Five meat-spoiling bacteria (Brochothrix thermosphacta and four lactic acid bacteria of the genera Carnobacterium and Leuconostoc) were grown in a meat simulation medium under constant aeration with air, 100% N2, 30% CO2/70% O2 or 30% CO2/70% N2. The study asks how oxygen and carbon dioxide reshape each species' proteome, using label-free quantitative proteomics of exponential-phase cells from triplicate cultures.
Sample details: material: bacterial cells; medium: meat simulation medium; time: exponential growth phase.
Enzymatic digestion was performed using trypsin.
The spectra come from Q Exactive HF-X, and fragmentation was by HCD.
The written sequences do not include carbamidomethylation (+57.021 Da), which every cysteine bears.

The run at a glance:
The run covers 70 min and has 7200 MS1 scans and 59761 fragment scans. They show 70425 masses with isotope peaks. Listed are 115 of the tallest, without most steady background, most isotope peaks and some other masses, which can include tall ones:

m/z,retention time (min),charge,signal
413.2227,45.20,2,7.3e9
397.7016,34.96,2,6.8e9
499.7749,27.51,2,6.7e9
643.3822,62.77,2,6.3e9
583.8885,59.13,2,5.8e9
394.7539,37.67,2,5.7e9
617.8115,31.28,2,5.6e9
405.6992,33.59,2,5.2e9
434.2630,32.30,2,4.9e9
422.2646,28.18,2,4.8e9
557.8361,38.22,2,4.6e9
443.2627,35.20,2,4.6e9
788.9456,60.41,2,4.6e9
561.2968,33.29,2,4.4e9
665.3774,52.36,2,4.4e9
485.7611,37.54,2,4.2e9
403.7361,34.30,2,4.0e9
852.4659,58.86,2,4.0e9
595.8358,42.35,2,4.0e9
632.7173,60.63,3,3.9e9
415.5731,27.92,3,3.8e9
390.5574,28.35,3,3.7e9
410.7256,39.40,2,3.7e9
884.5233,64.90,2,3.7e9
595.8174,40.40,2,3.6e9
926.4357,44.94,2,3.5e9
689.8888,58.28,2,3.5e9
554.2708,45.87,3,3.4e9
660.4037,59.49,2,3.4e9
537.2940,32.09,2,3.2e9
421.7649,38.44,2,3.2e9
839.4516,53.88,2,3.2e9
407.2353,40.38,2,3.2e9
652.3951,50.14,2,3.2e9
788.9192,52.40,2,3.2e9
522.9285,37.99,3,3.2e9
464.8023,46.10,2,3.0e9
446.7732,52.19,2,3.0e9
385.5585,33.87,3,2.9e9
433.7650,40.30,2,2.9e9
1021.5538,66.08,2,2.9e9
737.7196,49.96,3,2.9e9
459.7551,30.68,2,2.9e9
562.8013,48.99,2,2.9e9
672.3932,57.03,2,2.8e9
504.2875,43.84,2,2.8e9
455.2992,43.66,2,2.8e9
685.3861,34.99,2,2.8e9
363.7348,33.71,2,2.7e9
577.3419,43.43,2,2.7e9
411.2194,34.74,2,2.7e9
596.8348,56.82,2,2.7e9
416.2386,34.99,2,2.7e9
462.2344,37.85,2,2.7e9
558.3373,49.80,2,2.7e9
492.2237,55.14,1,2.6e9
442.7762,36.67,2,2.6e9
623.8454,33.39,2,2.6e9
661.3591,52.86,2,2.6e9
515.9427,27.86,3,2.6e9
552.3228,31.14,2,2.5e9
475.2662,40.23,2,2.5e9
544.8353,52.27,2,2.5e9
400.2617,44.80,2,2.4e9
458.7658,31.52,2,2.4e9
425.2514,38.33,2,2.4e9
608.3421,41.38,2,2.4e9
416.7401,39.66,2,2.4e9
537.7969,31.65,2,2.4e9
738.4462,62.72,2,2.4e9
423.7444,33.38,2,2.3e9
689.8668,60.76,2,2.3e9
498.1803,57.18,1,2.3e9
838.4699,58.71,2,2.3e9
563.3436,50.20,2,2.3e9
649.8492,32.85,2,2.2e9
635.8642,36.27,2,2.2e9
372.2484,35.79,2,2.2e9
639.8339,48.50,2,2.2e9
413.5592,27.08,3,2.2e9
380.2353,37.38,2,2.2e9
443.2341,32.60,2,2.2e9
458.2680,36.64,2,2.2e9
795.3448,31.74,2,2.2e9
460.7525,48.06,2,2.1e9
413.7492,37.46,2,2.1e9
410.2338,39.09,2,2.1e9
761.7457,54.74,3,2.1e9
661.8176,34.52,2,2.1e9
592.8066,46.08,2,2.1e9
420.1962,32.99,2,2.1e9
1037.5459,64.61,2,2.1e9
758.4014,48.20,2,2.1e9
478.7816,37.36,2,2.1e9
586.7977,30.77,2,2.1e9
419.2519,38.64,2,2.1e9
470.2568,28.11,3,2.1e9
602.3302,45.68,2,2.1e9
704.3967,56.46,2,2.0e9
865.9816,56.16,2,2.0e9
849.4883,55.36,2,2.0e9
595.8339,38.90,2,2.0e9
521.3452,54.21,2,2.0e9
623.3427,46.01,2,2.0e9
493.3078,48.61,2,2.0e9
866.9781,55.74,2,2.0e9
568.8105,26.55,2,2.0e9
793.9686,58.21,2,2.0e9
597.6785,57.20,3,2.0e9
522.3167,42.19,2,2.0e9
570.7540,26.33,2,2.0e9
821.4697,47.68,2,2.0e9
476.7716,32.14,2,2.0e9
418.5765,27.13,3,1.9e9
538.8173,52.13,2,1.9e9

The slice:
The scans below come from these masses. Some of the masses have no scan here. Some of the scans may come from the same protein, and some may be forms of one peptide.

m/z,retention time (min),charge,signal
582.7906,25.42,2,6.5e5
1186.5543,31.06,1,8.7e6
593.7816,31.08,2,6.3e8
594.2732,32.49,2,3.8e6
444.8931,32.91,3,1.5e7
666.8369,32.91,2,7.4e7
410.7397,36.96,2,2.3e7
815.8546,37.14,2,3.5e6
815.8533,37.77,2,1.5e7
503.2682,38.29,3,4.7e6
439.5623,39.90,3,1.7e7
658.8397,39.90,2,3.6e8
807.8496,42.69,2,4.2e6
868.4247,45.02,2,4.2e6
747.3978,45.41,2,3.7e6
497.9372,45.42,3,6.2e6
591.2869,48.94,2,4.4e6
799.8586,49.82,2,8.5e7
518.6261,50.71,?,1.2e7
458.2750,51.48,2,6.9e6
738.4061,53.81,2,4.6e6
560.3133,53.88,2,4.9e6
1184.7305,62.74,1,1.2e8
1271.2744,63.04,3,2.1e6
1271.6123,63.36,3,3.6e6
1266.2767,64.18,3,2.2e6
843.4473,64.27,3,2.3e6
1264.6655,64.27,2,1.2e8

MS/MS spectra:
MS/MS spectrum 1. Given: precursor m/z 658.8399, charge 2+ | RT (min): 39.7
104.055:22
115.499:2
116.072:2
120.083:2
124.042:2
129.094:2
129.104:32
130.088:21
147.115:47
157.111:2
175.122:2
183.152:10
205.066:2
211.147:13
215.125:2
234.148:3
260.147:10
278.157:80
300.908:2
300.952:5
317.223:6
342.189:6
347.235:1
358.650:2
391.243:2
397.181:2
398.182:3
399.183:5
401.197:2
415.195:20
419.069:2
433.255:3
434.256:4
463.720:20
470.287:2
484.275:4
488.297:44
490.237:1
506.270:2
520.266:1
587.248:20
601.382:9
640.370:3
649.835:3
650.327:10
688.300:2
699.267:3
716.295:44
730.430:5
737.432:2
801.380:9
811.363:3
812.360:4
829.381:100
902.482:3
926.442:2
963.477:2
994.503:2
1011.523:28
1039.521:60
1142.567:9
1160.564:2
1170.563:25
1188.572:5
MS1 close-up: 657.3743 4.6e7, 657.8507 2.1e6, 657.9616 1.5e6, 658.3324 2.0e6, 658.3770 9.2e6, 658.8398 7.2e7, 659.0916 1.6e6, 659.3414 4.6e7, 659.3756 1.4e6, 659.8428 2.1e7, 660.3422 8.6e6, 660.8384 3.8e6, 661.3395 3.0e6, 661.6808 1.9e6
Suggested sequence: REEGDELPIMK [99%]
From: Fe-S cluster assembly ATPase SufC (sufC, A0A291KH10)
Identified fragments: 104.055: immonium M | 129.104: y1-18 | 130.088: y1-17 | 147.115: y1 | 183.152: internal LP-28 | 211.147: internal LP | 260.147: y2-18 | 278.157: y2 | 342.189: internal PIM | 358.650: b6^2+ | 391.243: y3 | 415.195: b3 | 463.720: b8^2+ | 470.287: y4-18 | 488.297: y4 | 520.266: b9^2+ | 587.248: b5 | 601.382: y5 | 649.835: precursor-18^2+ | 650.327: precursor-17^2+ | 688.300: a6 | 699.267: b6-17 | 716.295: b6 | 730.430: y6 | 801.380: a7 | 811.363: b7-18 | 812.360: b7-17 | 829.381: b7 | 902.482: y8 | 926.442: b8 | 1011.523: a9 | 1039.521: b9 | 1142.567: y10-18 | 1160.564: y10 | 1170.563: b10

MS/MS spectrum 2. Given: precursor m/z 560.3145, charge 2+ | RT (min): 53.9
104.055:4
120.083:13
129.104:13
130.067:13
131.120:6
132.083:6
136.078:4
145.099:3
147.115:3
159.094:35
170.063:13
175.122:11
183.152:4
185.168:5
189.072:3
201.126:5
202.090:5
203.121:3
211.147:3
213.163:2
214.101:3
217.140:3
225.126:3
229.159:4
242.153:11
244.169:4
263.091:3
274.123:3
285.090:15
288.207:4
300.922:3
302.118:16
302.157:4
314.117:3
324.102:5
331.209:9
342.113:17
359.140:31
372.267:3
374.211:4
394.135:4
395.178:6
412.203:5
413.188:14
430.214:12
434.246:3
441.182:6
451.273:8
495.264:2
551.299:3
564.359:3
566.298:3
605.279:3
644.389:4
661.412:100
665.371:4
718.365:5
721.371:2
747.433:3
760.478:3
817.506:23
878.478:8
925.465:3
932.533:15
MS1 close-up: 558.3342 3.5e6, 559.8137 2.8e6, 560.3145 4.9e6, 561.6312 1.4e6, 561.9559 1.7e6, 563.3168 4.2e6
Suggested sequence: LQMMMIKPK [70%]
From: Fe-S cluster assembly ATPase SufC (sufC, A0A291KH10), if the peptide is right
Identified fragments: 104.055: immonium M | 129.104: y1-18 | 147.115: y1 | 225.126: b2-17 | 242.153: b2 | 244.169: y2 | 372.267: y3 | 495.264: y8-17^2+ | 747.433: y6 | 878.478: y7

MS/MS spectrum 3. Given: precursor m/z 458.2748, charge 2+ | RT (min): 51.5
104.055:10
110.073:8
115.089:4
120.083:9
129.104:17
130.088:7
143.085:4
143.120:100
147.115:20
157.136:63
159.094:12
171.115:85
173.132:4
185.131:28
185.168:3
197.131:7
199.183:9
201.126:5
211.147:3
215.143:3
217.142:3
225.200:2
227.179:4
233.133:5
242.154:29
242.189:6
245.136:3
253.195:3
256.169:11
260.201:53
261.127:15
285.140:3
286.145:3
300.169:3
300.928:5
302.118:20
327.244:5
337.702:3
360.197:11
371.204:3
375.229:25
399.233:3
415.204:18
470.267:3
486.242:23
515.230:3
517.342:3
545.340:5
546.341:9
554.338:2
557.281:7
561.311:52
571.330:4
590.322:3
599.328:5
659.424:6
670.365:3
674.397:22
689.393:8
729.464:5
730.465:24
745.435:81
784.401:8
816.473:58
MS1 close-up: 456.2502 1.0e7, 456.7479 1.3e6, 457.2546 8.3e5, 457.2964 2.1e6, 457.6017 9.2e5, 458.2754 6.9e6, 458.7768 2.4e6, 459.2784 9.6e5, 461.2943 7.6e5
Suggested sequence: VAAIWDLK [99%]
From: Phage major capsid protein (CNY62_02465, A0A291BVU1)
Identified fragments: 115.089: internal AA-28 | 129.104: y1-18 | 130.088: y1-17 | 143.085: internal AA | 143.120: a2 | 147.115: y1 | 157.136: internal AI-28 | 159.094: immonium W | 171.115: b2 | 185.131: internal AI | 242.154: b3 | 242.189: y2-18 | 256.169: internal AAI | 260.201: y2 | 302.118: internal WD | 337.702: y5^2+ | 375.229: y3 | 415.204: internal IWD | 486.242: internal AIWD | 561.311: y4 | 674.397: y5 | 745.435: y6 | 816.473: y7

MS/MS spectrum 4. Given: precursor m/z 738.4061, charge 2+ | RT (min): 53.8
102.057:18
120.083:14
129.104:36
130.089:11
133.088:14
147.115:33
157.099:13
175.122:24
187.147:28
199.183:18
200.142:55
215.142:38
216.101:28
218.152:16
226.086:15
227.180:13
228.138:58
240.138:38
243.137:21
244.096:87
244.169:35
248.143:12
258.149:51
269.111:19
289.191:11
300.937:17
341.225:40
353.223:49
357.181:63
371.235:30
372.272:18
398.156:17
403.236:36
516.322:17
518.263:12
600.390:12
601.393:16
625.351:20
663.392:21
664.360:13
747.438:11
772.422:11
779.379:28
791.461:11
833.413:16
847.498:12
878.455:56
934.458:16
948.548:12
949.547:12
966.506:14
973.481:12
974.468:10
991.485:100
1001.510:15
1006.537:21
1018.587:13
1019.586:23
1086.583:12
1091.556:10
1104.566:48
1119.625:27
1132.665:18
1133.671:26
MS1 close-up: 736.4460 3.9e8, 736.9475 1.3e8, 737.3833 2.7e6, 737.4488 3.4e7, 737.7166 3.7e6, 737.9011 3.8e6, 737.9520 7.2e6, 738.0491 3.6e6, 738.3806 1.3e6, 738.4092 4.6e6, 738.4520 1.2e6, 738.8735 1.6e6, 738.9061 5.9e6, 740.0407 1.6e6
Suggested sequence: NEILQMMMIKPK [95%]
From: Fe-S cluster assembly ATPase SufC (sufC, A0A291KH10)
Identified fragments: 102.057: immonium E | 129.104: y1-18 | 130.089: y1-17 | 147.115: y1 | 216.101: a2 | 226.086: b2-18 | 244.096: b2 | 244.169: y2 | 357.181: b3 | 747.438: y6 | 1006.537: y8 | 1119.625: y9
Likely co-fragmented peptide: GVTIIGTSLDDIDR, 2+, precursor 737.89. Ions: 157.099: b2 | 175.122: y1 | 258.149: b3 | 371.235: b4 | 403.236: y3 | 518.263: y4 | 833.413: y7 | 934.458: y8 | 991.485: y9 | 1104.566: y10

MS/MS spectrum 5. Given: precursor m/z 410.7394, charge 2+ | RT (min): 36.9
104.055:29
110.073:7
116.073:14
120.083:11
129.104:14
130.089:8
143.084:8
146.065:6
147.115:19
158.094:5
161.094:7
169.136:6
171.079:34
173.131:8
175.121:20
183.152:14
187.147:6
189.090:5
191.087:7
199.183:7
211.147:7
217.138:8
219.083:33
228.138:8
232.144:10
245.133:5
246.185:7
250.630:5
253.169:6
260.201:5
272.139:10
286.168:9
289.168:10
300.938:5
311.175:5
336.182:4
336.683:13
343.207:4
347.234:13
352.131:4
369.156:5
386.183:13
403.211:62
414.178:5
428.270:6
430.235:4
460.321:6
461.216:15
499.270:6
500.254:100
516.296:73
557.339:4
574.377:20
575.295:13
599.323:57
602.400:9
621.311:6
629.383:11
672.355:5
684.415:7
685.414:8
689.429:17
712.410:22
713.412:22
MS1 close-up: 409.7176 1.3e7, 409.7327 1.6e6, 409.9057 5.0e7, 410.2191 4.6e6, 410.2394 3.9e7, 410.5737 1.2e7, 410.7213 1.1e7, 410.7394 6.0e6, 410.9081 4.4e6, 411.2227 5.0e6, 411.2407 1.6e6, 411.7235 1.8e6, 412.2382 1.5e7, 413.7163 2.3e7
Suggested sequence: MSTLQIK [90%]
From: Fe-S cluster assembly ATPase SufC (sufC, A0A291KH10)
Identified fragments: 104.055: immonium M | 130.089: y1-17 | 147.115: y1 | 191.087: a2 | 219.083: b2 | 260.201: y2 | 689.429: y6

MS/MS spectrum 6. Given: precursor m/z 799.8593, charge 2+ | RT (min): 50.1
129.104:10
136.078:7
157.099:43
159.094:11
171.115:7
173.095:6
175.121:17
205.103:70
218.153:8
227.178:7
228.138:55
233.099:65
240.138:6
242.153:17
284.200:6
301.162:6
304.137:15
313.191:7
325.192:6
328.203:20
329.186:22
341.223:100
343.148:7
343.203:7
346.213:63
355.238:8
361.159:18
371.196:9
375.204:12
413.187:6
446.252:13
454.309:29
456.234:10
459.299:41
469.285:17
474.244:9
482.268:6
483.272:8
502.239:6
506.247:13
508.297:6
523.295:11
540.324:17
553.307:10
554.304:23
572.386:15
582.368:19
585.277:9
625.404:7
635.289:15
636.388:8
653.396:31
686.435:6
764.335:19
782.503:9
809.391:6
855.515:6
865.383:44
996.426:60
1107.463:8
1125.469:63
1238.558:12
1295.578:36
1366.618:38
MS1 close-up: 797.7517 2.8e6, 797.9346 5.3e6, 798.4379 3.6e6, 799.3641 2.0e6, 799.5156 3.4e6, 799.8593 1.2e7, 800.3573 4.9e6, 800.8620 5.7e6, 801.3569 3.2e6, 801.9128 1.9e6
Suggested sequence: TMAGLEMTEEMAER [99%]
From: Fe-S cluster assembly ATPase SufC (sufC, A0A291KH10)
Identified fragments: 171.115: internal GL | 175.121: y1 | 205.103: a2 | 233.099: b2 | 242.153: internal AGL | 304.137: b3 | 343.148: b4-18 | 361.159: b4 | 371.196: internal AGLE | 375.204: y3 | 446.252: a5 | 456.234: b5-18 | 474.244: b5 | 506.247: y4 | 585.277: b6-18 | 635.289: y5 | 764.335: y6 | 865.383: y7 | 996.426: y8 | 1107.463: y9-18 | 1125.469: y9 | 1238.558: y10 | 1295.578: y11 | 1366.618: y12

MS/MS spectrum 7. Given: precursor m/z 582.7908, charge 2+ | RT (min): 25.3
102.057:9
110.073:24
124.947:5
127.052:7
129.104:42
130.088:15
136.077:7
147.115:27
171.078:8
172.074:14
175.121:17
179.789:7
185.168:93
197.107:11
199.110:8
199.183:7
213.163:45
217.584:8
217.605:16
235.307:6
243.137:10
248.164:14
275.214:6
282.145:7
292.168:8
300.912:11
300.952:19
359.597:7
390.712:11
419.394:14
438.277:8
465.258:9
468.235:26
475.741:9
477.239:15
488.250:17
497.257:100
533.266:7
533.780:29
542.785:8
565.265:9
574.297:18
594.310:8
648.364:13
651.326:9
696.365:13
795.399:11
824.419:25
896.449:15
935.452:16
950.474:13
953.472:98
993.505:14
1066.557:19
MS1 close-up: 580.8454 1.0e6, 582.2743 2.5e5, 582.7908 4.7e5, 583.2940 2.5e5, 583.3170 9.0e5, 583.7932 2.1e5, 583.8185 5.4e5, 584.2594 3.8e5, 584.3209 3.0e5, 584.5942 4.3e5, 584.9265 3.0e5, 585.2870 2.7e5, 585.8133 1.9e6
Suggested sequence: GNPTM(+15.99)TAEVTK [99%]
From: Phage major capsid protein (CNY62_02465, A0A291BVU1)
Identified fragments: 102.057: immonium E | 129.104: y1-18 | 130.088: y1-17 | 147.115: y1 | 172.074: b2 | 248.164: y2 | 465.258: y9-64^2+ | 488.250: y9-18^2+ | 497.257: y9^2+ | 648.364: y6 | 795.399: y7 | 896.449: y8 | 993.505: y9

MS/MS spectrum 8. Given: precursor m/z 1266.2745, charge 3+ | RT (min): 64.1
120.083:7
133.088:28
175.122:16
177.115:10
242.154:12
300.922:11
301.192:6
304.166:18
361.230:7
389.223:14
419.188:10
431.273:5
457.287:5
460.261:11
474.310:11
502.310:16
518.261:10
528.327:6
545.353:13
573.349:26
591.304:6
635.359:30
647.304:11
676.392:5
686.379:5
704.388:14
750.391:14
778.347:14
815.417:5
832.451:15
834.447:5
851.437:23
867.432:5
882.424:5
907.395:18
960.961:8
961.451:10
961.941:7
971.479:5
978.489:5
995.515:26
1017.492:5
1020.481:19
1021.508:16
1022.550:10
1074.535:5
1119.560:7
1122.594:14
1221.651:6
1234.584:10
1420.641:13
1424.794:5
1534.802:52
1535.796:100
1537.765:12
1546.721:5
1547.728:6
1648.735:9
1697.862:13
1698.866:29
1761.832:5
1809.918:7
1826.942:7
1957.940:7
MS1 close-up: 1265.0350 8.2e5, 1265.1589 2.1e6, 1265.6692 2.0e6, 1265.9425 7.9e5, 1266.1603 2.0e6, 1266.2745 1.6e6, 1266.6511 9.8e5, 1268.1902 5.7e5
Suggested sequence: STLSSAVMGHPSYEVTSGEILLDGEDVLEMEVDER selected as M+2 [90%]
From: Fe-S cluster assembly ATPase SufC (sufC, A0A291KH10)
Identified fragments: 175.122: y1 | 304.166: y2 | 419.188: y3 | 518.261: y4 | 647.304: y5 | 778.347: y6 | 907.395: y7 | 960.961: b19^2+ | 971.479: b10 | 1017.492: b20^2+ | 1020.481: y8 | 1074.535: y19^2+ | 1119.560: y9 | 1234.584: y10 | 1420.641: y12 | 1546.721: b15 | 1547.728: b15 iso1 | 1648.735: y14 | 1761.832: y15

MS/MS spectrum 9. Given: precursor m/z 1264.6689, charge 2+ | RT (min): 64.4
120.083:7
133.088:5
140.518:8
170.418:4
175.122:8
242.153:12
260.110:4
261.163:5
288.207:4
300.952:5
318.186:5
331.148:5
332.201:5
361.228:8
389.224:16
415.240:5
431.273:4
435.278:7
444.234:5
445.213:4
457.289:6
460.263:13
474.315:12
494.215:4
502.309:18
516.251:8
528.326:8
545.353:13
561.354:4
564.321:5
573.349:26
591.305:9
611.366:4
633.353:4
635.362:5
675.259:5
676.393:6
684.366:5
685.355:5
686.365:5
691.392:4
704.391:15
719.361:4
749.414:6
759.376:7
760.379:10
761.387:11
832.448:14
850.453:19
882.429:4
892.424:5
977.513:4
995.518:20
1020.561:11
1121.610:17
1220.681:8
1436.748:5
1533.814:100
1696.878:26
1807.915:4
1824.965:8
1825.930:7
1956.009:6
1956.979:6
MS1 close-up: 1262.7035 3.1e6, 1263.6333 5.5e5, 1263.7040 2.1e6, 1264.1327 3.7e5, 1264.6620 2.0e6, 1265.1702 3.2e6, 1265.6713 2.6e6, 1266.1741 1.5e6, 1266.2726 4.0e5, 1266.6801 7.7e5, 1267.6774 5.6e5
Suggested sequence: AGLFLAMQYPSEVTGITNAEFIR [99%]
From: Fe-S cluster assembly ATPase SufC (sufC, A0A291KH10)
Identified fragments: 120.083: immonium F | 175.122: y1 | 242.153: b3 | 260.110: internal MQ | 261.163: internal LF | 288.207: y2 | 318.186: internal GLF | 331.148: internal AMQ | 332.201: internal FLA | 361.228: a4 | 389.224: b4 | 431.273: internal GLFL | 435.278: y3 | 444.234: internal LAMQ | 474.315: a5 | 494.215: internal AMQY | 502.309: b5 | 545.353: a6 | 564.321: y4 | 573.349: b6 | 635.362: y5 | 676.393: a7 | 704.391: b7 | 832.448: b8 | 850.453: y7 | 977.513: b9-18 | 995.518: b9 | 1020.561: y9 | 1121.610: y10 | 1220.681: y11 | 1436.748: y13 | 1533.814: y14 | 1696.878: y15 | 1807.915: y16-17

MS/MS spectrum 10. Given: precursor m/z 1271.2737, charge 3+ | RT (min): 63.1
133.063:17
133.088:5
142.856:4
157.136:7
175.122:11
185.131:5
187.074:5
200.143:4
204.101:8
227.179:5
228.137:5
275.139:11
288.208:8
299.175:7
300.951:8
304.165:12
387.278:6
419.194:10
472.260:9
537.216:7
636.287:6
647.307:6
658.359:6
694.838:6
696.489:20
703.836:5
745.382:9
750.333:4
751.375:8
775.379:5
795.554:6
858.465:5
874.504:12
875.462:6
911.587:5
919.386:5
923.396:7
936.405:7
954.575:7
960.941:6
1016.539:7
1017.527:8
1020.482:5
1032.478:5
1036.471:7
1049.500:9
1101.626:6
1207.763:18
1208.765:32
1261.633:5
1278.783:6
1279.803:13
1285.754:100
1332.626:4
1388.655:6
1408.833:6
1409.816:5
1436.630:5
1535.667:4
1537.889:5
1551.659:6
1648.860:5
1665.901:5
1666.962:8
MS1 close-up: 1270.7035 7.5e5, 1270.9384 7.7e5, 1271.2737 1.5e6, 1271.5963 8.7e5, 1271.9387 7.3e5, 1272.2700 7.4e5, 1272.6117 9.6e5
Suggested sequence: STLSSAVMGHPSYEVTSGEILLDGEDVLEM(+15.99)EVDER selected as M+1 [60%]
From: Fe-S cluster assembly ATPase SufC (sufC, A0A291KH10), if the peptide is right
Identified fragments: 175.122: y1 | 304.165: y2 | 419.194: y3 | 647.307: y5 | 923.396: y7 | 960.941: b19^2+ | 1036.471: y8 | 1436.630: y12 | 1551.659: y13

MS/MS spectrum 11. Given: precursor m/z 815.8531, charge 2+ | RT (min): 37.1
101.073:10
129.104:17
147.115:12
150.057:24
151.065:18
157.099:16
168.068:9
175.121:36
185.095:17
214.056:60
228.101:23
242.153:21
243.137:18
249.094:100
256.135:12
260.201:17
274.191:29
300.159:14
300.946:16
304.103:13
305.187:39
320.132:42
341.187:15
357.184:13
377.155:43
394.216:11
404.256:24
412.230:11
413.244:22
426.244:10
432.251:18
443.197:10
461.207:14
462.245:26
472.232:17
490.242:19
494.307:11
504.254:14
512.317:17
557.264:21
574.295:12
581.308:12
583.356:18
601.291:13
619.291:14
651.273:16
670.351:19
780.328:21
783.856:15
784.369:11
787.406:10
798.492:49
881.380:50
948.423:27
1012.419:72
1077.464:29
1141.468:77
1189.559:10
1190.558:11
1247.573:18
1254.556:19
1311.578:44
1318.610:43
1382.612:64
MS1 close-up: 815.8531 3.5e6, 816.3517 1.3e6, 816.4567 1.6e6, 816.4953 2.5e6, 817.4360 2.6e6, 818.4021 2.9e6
Suggested sequence: TM(+15.99)AGLEMTEEM(+15.99)AER [99%]
From: Fe-S cluster assembly ATPase SufC (sufC, A0A291KH10)
Identified fragments: 175.121: y1 | 185.095: b2-64 | 242.153: internal AGL | 243.137: internal LE | 249.094: b2 | 256.135: b3-64 | 300.159: internal GLE | 320.132: b3 | 377.155: b4 | 426.244: b5-64 | 462.245: a5 | 472.232: b5-18 | 490.242: b5 | 619.291: b6 | 780.328: y6 | 783.856: precursor-64^2+ | 881.380: y7 | 948.423: y8-64 | 1012.419: y8 | 1077.464: y9-64 | 1141.468: y9 | 1190.558: y10-64 | 1247.573: y11-64 | 1254.556: y10 | 1311.578: y11 | 1318.610: y12-64 | 1382.612: y12

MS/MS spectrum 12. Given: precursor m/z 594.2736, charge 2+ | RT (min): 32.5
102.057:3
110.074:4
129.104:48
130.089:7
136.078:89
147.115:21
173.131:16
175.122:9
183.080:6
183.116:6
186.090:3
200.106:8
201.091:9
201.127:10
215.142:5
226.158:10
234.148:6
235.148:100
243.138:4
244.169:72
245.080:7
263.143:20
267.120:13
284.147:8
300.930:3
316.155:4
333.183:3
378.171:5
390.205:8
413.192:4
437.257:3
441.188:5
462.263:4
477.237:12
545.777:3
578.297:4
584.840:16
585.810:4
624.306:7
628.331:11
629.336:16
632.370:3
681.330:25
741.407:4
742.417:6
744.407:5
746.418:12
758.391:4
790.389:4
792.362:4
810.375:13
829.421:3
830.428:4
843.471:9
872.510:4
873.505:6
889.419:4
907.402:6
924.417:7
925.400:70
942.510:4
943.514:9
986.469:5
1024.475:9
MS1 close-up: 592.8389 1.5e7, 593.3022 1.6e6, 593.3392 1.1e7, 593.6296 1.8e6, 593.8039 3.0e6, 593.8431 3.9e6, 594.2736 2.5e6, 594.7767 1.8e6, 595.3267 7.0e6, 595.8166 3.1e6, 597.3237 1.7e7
Suggested sequence: YVN(+0.98)EGFSGGEK [99%]
From: Fe-S cluster assembly ATPase SufC (sufC, A0A291KH10)
Identified fragments: 102.057: immonium E | 129.104: y1-18 | 130.089: y1-17 | 136.078: immonium Y | 147.115: y1 | 235.148: a2 | 245.080: internal N(+0.98)E | 263.143: b2 | 316.155: y3-17 | 333.183: y3 | 378.171: b3 | 390.205: y4 | 477.237: y5 | 624.306: y6 | 681.330: y7 | 792.362: y8-18 | 810.375: y8 | 907.402: y9-18 | 925.400: y9 | 1024.475: y10

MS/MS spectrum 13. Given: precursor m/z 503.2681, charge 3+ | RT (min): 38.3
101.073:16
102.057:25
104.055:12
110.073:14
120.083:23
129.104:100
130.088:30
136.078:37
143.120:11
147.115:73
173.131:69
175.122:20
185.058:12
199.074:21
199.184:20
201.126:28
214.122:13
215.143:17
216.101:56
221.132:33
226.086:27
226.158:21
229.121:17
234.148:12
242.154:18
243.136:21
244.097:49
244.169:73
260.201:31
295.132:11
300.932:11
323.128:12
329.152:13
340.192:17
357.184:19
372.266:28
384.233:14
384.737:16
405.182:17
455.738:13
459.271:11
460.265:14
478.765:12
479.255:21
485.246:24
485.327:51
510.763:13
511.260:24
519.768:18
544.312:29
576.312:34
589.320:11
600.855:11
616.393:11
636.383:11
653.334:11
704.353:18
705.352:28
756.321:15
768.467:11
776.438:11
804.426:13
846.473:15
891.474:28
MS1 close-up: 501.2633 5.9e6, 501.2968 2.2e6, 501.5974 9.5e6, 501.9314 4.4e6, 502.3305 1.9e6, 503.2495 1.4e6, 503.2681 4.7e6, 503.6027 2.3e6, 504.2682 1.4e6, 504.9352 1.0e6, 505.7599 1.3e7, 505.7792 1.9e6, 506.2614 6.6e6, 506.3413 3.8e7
Compared with scan 4, the neutral mass is about 31.98 Da heavier. Recurring here: scan 4's b2, b3, y1 and y2.
Suggested sequence: NEILQM(+15.99)M(+15.99)MIKPK [95%]
From: Fe-S cluster assembly ATPase SufC (sufC, A0A291KH10)
Identified fragments: 101.073: immonium Q | 102.057: immonium E | 104.055: immonium M | 129.104: y1-18 | 130.088: y1-17 | 147.115: y1 | 216.101: a2 | 226.086: b2-18 | 226.158: y2-18 | 244.097: b2 | 244.169: y2 | 357.184: b3 | 372.266: y3 | 455.738: y7^2+ | 511.260: y8-17^2+ | 519.768: y8^2+ | 544.312: y9-64^2+ | 576.312: y9^2+ | 616.393: y5 | 846.473: y7-64

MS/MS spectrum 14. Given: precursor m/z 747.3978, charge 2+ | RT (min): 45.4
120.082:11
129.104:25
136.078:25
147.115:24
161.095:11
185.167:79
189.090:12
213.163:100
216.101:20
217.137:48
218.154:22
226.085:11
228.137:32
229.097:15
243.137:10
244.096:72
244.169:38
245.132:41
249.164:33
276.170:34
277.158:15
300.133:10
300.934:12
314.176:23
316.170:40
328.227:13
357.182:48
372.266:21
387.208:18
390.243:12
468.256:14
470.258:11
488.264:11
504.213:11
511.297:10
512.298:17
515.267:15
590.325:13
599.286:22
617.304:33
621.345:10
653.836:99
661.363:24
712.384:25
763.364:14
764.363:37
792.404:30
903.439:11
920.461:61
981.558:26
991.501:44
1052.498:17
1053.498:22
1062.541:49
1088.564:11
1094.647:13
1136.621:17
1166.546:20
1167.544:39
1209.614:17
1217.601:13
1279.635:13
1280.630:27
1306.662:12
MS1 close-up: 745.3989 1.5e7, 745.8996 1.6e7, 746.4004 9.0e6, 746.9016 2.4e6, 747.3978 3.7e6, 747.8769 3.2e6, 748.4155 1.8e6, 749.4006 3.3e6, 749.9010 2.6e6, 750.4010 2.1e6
Suggested sequence: NEILQ(+0.98)M(+15.99)MMIKPK selected as M+1 [50%]
From: Fe-S cluster assembly ATPase SufC (sufC, A0A291KH10), if the peptide is right
Identified fragments: 129.104: y1-18 | 147.115: y1 | 216.101: a2 | 226.085: b2-18 | 244.096: b2 | 244.169: y2 | 357.182: b3 | 372.266: y3

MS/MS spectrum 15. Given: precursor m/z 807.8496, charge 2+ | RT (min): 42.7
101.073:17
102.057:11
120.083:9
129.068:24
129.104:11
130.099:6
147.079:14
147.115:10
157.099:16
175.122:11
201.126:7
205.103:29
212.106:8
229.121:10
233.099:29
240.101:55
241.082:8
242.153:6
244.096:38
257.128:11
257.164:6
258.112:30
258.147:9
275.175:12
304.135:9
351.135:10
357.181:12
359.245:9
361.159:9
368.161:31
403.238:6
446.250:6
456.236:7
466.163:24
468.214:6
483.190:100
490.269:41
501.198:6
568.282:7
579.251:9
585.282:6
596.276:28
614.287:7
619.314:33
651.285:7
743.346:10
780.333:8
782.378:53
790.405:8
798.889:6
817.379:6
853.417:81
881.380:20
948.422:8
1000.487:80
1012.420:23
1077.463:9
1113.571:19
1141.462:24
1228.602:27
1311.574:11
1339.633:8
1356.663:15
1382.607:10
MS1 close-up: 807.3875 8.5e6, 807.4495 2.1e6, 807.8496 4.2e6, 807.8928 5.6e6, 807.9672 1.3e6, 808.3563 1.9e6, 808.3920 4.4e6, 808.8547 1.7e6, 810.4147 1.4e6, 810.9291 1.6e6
Relative to scan 11, this peptide measures about 16.01 Da lighter. The peaks in common include that scan's y1, y6, y7, y8, y9, y11 and y12.
Suggested sequence: TMAGLEMTEEM(+15.99)AER [90%]
From: Fe-S cluster assembly ATPase SufC (sufC, A0A291KH10)
Identified fragments: 102.057: immonium E | 175.122: y1 | 205.103: a2 | 233.099: b2 | 304.135: b3 | 361.159: b4 | 456.236: b5-18 | 585.282: b6-18 | 651.285: y5 | 780.333: y6 | 817.379: y7-64 | 881.380: y7 | 948.422: y8-64 | 1012.420: y8 | 1077.463: y9-64 | 1141.462: y9 | 1311.574: y11 | 1382.607: y12
Likely co-fragmented peptide: EQQDLFAYESQQK, 2+, precursor 807.39. Ions: 147.115: y1 | 258.112: b2 | 275.175: y2 | 403.238: y3 | 490.269: y4 | 501.198: b4 | 614.287: b5 | 619.314: y5 | 782.378: y6 | 853.417: y7 | 1000.487: y8 | 1113.571: y9 | 1228.602: y10 | 1356.663: y11

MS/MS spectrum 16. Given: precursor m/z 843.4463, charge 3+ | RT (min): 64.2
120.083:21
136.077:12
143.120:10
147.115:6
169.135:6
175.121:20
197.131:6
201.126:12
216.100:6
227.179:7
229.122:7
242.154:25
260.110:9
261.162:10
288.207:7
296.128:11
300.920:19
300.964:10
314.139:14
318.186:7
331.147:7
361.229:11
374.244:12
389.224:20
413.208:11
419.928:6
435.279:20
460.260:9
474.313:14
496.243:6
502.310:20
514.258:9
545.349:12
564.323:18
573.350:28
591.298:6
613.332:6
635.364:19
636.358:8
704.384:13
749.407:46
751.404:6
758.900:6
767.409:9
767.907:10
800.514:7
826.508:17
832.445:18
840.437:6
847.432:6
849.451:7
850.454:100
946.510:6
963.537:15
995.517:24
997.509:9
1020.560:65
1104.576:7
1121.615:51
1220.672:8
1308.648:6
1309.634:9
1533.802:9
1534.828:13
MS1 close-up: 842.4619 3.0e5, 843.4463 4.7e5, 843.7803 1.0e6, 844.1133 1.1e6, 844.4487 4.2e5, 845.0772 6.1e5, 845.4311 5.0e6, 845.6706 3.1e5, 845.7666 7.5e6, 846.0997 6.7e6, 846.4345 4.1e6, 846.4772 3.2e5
Same neutral mass as scan 9, at another charge and at about the same time. Recurring here: scan 9's y3, y4, y5, y7, y9, y10, y11 and y14.
Suggested sequence: AGLFLAMQYPSEVTGITNAEFIR [99%]
From: Fe-S cluster assembly ATPase SufC (sufC, A0A291KH10)
Identified fragments: 120.083: immonium F | 136.077: immonium Y | 175.121: y1 | 201.126: internal VT | 216.100: internal TN | 229.122: internal EV | 242.154: b3 | 260.110: internal MQ | 261.162: internal LF | 288.207: y2 | 296.128: internal PSE-18 | 314.139: internal PSE | 318.186: y5^2+ | 331.147: internal AMQ | 361.229: a4 | 389.224: b4 | 413.208: internal PSEV | 435.279: y3 | 474.313: a5 | 502.310: b5 | 514.258: internal PSEVT | 545.349: a6 | 564.323: y4 | 573.350: b6 | 635.364: y5 | 704.384: b7 | 749.407: y6 | 758.900: y14-17^2+ | 767.409: y14^2+ | 767.907: y14^2+ iso1 | 832.445: b8 | 840.437: y15-17^2+ | 850.454: y7 | 946.510: y8-17 | 963.537: y8 | 995.517: b9 | 1020.560: y9 | 1104.576: y10-17 | 1121.615: y10 | 1220.672: y11 | 1308.648: b12 | 1533.802: y14

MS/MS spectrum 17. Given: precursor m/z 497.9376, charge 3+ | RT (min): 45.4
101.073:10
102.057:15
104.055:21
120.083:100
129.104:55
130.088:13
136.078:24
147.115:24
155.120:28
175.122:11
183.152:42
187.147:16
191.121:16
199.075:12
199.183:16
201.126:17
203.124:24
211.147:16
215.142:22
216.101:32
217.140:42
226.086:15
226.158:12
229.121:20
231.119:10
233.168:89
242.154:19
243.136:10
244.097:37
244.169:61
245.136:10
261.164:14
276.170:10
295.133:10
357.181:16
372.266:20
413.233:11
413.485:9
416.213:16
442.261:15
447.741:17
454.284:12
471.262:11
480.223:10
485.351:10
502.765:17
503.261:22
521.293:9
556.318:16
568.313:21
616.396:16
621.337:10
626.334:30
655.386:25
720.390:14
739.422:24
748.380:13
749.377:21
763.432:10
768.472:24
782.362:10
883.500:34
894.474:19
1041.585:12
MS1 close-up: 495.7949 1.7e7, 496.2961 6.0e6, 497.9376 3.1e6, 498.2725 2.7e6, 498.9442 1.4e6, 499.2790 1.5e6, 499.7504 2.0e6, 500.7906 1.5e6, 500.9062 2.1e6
Against scan 13, the neutral mass is about 15.99 Da lighter. Recurring here: scan 13's b2, b3, y1, y2, y3 and y5. Moved by the same mass, divided by the ion's charge: scan 13's y7^2+ to 447.741, y9^2+ to 568.313.
Suggested sequence: NEILQMM(+15.99)MIKPK [90%]
From: Fe-S cluster assembly ATPase SufC (sufC, A0A291KH10)
Identified fragments: 101.073: immonium Q | 102.057: immonium E | 104.055: immonium M | 129.104: y1-18 | 130.088: y1-17 | 147.115: y1 | 216.101: a2 | 226.086: b2-18 | 226.158: y2-18 | 244.097: b2 | 244.169: y2 | 357.181: b3 | 372.266: y3 | 447.741: y7^2+ | 485.351: y4 | 503.261: y8-17^2+ | 568.313: y9^2+ | 616.396: y5 | 763.432: y6 | 894.474: y7

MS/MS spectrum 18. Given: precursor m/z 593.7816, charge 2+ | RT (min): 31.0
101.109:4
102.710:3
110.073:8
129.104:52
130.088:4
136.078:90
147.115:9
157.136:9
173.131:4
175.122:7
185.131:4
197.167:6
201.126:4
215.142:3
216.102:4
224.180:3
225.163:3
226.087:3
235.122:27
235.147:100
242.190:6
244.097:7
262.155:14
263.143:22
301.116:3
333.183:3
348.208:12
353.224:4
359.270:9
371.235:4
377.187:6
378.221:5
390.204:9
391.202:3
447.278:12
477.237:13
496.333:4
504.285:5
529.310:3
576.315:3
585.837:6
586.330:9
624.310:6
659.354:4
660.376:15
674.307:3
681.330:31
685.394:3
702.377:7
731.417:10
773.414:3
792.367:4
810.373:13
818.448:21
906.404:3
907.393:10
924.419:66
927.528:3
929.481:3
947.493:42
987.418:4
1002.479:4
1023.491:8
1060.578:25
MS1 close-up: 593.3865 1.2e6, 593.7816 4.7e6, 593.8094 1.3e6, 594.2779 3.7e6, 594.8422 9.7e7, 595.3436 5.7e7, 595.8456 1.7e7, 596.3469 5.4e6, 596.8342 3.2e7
Against scan 12, this peptide measures about 0.98 Da lighter. Recurring here: scan 12's b2, y1, y3, y4, y5, y6, y7 and y8. Shifted by that mass: that scan's b3 to 377.187, y9 to 924.419, y10 to 1023.491.
Suggested sequence: YVNEGFSGGEK [99%]
From: Fe-S cluster assembly ATPase SufC (sufC, A0A291KH10)
Identified fragments: 101.109: immonium K | 129.104: y1-18 | 130.088: y1-17 | 136.078: immonium Y | 147.115: y1 | 216.102: internal NE-28 | 226.087: internal NE-18 | 235.147: a2 | 244.097: internal NE | 263.143: b2 | 301.116: internal NEG | 333.183: y3 | 377.187: b3 | 390.204: y4 | 477.237: y5 | 624.310: y6 | 681.330: y7 | 792.367: y8-18 | 810.373: y8 | 906.404: y9-18 | 907.393: y9-17 | 924.419: y9 | 1023.491: y10

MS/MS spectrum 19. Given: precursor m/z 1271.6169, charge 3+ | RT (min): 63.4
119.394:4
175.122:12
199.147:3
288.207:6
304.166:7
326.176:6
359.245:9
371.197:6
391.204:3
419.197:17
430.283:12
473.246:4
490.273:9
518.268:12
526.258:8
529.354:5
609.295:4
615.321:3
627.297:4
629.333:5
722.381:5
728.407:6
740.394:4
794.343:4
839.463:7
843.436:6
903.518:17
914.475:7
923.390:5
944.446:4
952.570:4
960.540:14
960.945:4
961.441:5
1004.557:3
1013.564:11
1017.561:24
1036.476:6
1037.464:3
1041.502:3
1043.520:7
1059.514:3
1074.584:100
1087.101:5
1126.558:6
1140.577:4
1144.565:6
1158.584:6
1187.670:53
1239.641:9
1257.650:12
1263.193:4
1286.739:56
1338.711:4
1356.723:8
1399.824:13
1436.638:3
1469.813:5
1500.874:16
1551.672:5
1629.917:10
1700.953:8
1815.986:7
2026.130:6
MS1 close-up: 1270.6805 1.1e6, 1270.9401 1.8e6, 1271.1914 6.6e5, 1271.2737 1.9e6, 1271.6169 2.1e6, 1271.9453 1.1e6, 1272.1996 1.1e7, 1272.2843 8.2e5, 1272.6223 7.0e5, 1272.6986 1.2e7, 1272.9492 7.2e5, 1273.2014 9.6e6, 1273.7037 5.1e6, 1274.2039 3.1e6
Suggested sequence: STLSSAVMGHPSYEVTSGEILLDGEDVLEM(+15.99)EVDER selected as M+2 [90%]
From: Fe-S cluster assembly ATPase SufC (sufC, A0A291KH10)
Identified fragments: 175.122: y1 | 304.166: y2 | 371.197: b4-18 | 419.197: y3 | 518.268: y4 | 794.343: y6 | 923.390: y7 | 960.945: b19^2+ | 961.441: b19^2+ iso1 | 1036.476: y8 | 1436.638: y12 | 1551.672: y13

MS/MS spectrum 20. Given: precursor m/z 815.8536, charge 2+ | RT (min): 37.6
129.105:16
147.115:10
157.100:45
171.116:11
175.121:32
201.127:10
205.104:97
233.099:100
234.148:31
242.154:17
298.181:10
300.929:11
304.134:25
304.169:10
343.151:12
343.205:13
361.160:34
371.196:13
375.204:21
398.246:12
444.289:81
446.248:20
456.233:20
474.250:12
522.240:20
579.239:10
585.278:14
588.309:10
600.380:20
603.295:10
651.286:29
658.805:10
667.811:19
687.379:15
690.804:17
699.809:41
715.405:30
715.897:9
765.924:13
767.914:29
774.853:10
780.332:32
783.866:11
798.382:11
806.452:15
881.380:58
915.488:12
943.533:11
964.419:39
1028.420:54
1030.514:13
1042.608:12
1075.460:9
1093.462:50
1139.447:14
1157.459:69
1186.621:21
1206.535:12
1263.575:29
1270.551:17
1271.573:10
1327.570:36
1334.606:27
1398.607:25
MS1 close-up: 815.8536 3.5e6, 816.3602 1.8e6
Same precursor as scan 11 and at about the same time. A modification may sit on another residue here, which would move the fragments between the two sites. The peaks in common include that scan's y1, y6 and y7.
Suggested sequence: TMAGLEM(+15.99)TEEM(+15.99)AER [99%]
From: Fe-S cluster assembly ATPase SufC (sufC, A0A291KH10)
Identified fragments: 171.116: internal GL | 175.121: y1 | 205.104: a2 | 233.099: b2 | 242.154: internal AGL | 304.134: b3 | 304.169: y2 | 343.151: b4-18 | 361.160: b4 | 371.196: internal AGLE | 375.204: y3 | 446.248: a5 | 456.233: b5-18 | 474.250: b5 | 522.240: y4 | 579.239: y9^2+ | 585.278: b6-18 | 603.295: b6 | 651.286: y5 | 667.811: y12-64^2+ | 690.804: y12-18^2+ | 699.809: y12^2+ | 780.332: y6 | 881.380: y7 | 964.419: y8-64 | 1028.420: y8 | 1093.462: y9-64 | 1139.447: y9-18 | 1157.459: y9 | 1263.575: y11-64 | 1270.551: y10 | 1327.570: y11 | 1334.606: y12-64 | 1398.607: y12
Likely co-fragmented peptide: VTGSDKVEVNGVPLSK, 2+, precursor 814.96. Ions: 147.115: y1 | 201.127: b2 | 234.148: y2 | 444.289: y4 | 588.309: b6 | 600.380: y6 | 687.379: b7 | 915.488: b9

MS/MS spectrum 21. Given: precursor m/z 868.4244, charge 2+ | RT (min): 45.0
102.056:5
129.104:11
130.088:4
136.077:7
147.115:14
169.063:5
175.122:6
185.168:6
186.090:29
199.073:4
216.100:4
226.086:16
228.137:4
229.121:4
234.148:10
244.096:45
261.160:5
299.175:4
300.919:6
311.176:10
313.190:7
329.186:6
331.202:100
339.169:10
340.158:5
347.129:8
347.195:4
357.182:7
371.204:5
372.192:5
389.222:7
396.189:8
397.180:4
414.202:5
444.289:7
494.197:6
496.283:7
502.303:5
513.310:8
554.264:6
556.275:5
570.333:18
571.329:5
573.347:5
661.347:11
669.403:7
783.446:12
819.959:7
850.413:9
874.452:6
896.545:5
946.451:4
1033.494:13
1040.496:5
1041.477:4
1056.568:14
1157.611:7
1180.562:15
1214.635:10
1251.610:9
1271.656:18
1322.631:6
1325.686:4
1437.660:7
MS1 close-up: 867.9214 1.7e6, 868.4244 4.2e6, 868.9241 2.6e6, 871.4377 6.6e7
Suggested sequence: GQLDAAFSDEEAIQNK [99%]
From: Phage major capsid protein (CNY62_02465, A0A291BVU1)
Identified fragments: 102.056: immonium E | 129.104: y1-18 | 130.088: y1-17 | 147.115: y1 | 169.063: b2-17 | 186.090: b2 | 261.160: y2 | 299.175: b3 | 313.190: internal AIQ | 357.182: internal QLD | 372.192: y3-17 | 389.222: y3 | 396.189: b4-18 | 397.180: b4-17 | 414.202: b4 | 502.303: y4 | 556.275: b6 | 573.347: y5 | 946.451: y8 | 1033.494: y9 | 1180.562: y10 | 1251.610: y11 | 1322.631: y12 | 1437.660: y13

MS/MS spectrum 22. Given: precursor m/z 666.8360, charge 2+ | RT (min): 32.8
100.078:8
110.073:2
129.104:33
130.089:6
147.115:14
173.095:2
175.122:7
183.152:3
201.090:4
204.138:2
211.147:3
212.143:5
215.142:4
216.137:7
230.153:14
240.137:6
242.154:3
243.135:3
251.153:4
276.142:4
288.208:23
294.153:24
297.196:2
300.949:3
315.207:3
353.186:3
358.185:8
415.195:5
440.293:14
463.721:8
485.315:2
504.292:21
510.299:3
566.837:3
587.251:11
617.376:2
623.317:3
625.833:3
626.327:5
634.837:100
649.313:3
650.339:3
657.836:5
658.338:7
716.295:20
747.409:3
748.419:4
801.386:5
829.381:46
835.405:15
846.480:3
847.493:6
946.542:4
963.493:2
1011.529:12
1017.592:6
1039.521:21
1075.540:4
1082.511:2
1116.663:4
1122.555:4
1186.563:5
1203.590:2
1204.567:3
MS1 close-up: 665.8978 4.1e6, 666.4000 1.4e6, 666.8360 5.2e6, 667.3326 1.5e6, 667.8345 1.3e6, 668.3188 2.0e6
Against scan 1, this peptide measures about 15.99 Da heavier. The peaks in common include scan 1's b3, b5, b6, b7, b8^2+, b9 and y1. Shifted by that mass: that scan's b10 to 1186.563, y2 to 294.153, y4 to 504.292, y5 to 617.376.
Suggested sequence: REEGDELPIM(+15.99)K [99%]
From: Fe-S cluster assembly ATPase SufC (sufC, A0A291KH10)
Identified fragments: 129.104: y1-18 | 130.089: y1-17 | 147.115: y1 | 230.153: y2-64 | 276.142: y2-18 | 294.153: y2 | 358.185: internal PIM(+15.99) | 415.195: b3 | 440.293: y4-64 | 463.721: b8^2+ | 504.292: y4 | 587.251: b5 | 617.376: y5 | 634.837: precursor-64^2+ | 657.836: precursor-18^2+ | 658.338: precursor-18^2+ iso1 | 716.295: b6 | 801.386: a7 | 829.381: b7 | 1011.529: a9 | 1039.521: b9 | 1122.555: b10-64 | 1186.563: b10
Likely co-fragmented peptide: SKVAVVTGSAGGLGK, 2+, precursor 665.90. Ions: 204.138: y2 | 216.137: b2 | 315.207: b3 | 485.315: b5 | 747.409: y9 | 846.480: y10

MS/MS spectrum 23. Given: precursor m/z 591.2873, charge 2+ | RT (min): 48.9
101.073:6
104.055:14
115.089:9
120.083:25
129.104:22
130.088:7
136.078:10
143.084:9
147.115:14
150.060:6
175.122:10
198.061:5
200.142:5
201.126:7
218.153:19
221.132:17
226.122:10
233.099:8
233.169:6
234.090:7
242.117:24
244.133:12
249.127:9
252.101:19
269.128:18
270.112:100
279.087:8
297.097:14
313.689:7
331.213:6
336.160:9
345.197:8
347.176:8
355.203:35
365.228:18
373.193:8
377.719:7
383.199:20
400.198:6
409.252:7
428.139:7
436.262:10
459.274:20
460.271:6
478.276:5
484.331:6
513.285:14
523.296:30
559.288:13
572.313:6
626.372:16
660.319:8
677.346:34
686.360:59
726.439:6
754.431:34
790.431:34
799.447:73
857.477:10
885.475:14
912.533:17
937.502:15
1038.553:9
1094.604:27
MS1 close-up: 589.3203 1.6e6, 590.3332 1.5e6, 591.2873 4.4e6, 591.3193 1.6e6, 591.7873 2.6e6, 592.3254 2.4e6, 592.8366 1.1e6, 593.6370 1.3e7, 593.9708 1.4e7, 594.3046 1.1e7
Suggested sequence: RNEILQMM(+15.99)M [85%]
From: Fe-S cluster assembly ATPase SufC (sufC, A0A291KH10)
Identified fragments: 101.073: immonium Q | 104.055: immonium M | 150.060: y1 | 233.099: y2-64 | 279.087: y2-18 | 297.097: y2 | 313.689: b5^2+ | 377.719: b6^2+ | 400.198: b3 | 428.139: y3 | 513.285: b4 | 559.288: precursor-64^2+ | 626.372: b5 | 726.439: a6 | 754.431: b6 | 857.477: a7 | 885.475: b7

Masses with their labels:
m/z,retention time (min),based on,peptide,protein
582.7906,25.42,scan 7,GNPTM(+15.99)TAEVTK,Phage major capsid protein (A0A291BVU1)
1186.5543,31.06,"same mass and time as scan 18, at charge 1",YVNEGFSGGEK,sufC
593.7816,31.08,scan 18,YVNEGFSGGEK,sufC
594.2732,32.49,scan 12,YVN(+0.98)EGFSGGEK,sufC
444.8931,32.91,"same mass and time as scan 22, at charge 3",REEGDELPIM(+15.99)K,sufC
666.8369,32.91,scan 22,REEGDELPIM(+15.99)K,sufC
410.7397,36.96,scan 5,MSTLQIK,sufC
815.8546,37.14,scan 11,TM(+15.99)AGLEMTEEM(+15.99)AER,sufC
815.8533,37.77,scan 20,TMAGLEM(+15.99)TEEM(+15.99)AER,sufC
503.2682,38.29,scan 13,NEILQM(+15.99)M(+15.99)MIKPK,sufC
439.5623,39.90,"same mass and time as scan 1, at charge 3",REEGDELPIMK,sufC
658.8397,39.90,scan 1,REEGDELPIMK,sufC
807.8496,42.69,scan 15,TMAGLEMTEEM(+15.99)AER,sufC
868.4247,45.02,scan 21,GQLDAAFSDEEAIQNK,Phage major capsid protein (A0A291BVU1)
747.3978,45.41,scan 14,NEILQ(+0.98)M(+15.99)MMIKPK selected as M+1 (only a guess),"sufC, if the peptide is right"
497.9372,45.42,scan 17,NEILQMM(+15.99)MIKPK,sufC
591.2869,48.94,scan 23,RNEILQMM(+15.99)M,sufC
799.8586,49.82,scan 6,TMAGLEMTEEMAER,sufC
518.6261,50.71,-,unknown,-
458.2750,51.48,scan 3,VAAIWDLK,Phage major capsid protein (A0A291BVU1)
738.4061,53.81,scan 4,NEILQMMMIKPK,sufC
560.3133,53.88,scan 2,LQMMMIKPK (uncertain),"sufC, if the peptide is right"
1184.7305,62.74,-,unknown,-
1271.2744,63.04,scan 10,STLSSAVMGHPSYEVTSGEILLDGEDVLEM(+15.99)EVDER selected as M+1 (uncertain),"sufC, if the peptide is right"
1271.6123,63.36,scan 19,STLSSAVMGHPSYEVTSGEILLDGEDVLEM(+15.99)EVDER selected as M+2,sufC
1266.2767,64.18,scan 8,STLSSAVMGHPSYEVTSGEILLDGEDVLEMEVDER selected as M+2,sufC
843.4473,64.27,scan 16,AGLFLAMQYPSEVTGITNAEFIR,sufC
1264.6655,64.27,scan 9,AGLFLAMQYPSEVTGITNAEFIR,sufC

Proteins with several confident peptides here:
- Scans 1, 4, 5, 6, 8, 9, 11, 12, 13, 15, 16, 17, 18, 19, 20, 22 and 23: 8 peptides of Fe-S cluster assembly ATPase SufC (sufC, A0A291KH10). These scans cover residues 3-9, 45-79, 82-104, 111-121, 129-153 and 155-167 of its 262 residues. Scans 2, 10 and 14 may belong here too.
- Scans 3, 7 and 21: 3 peptides of Phage major capsid protein (CNY62_02465, A0A291BVU1). These scans cover residues 67-77, 147-162 and 365-372 of its 380 residues.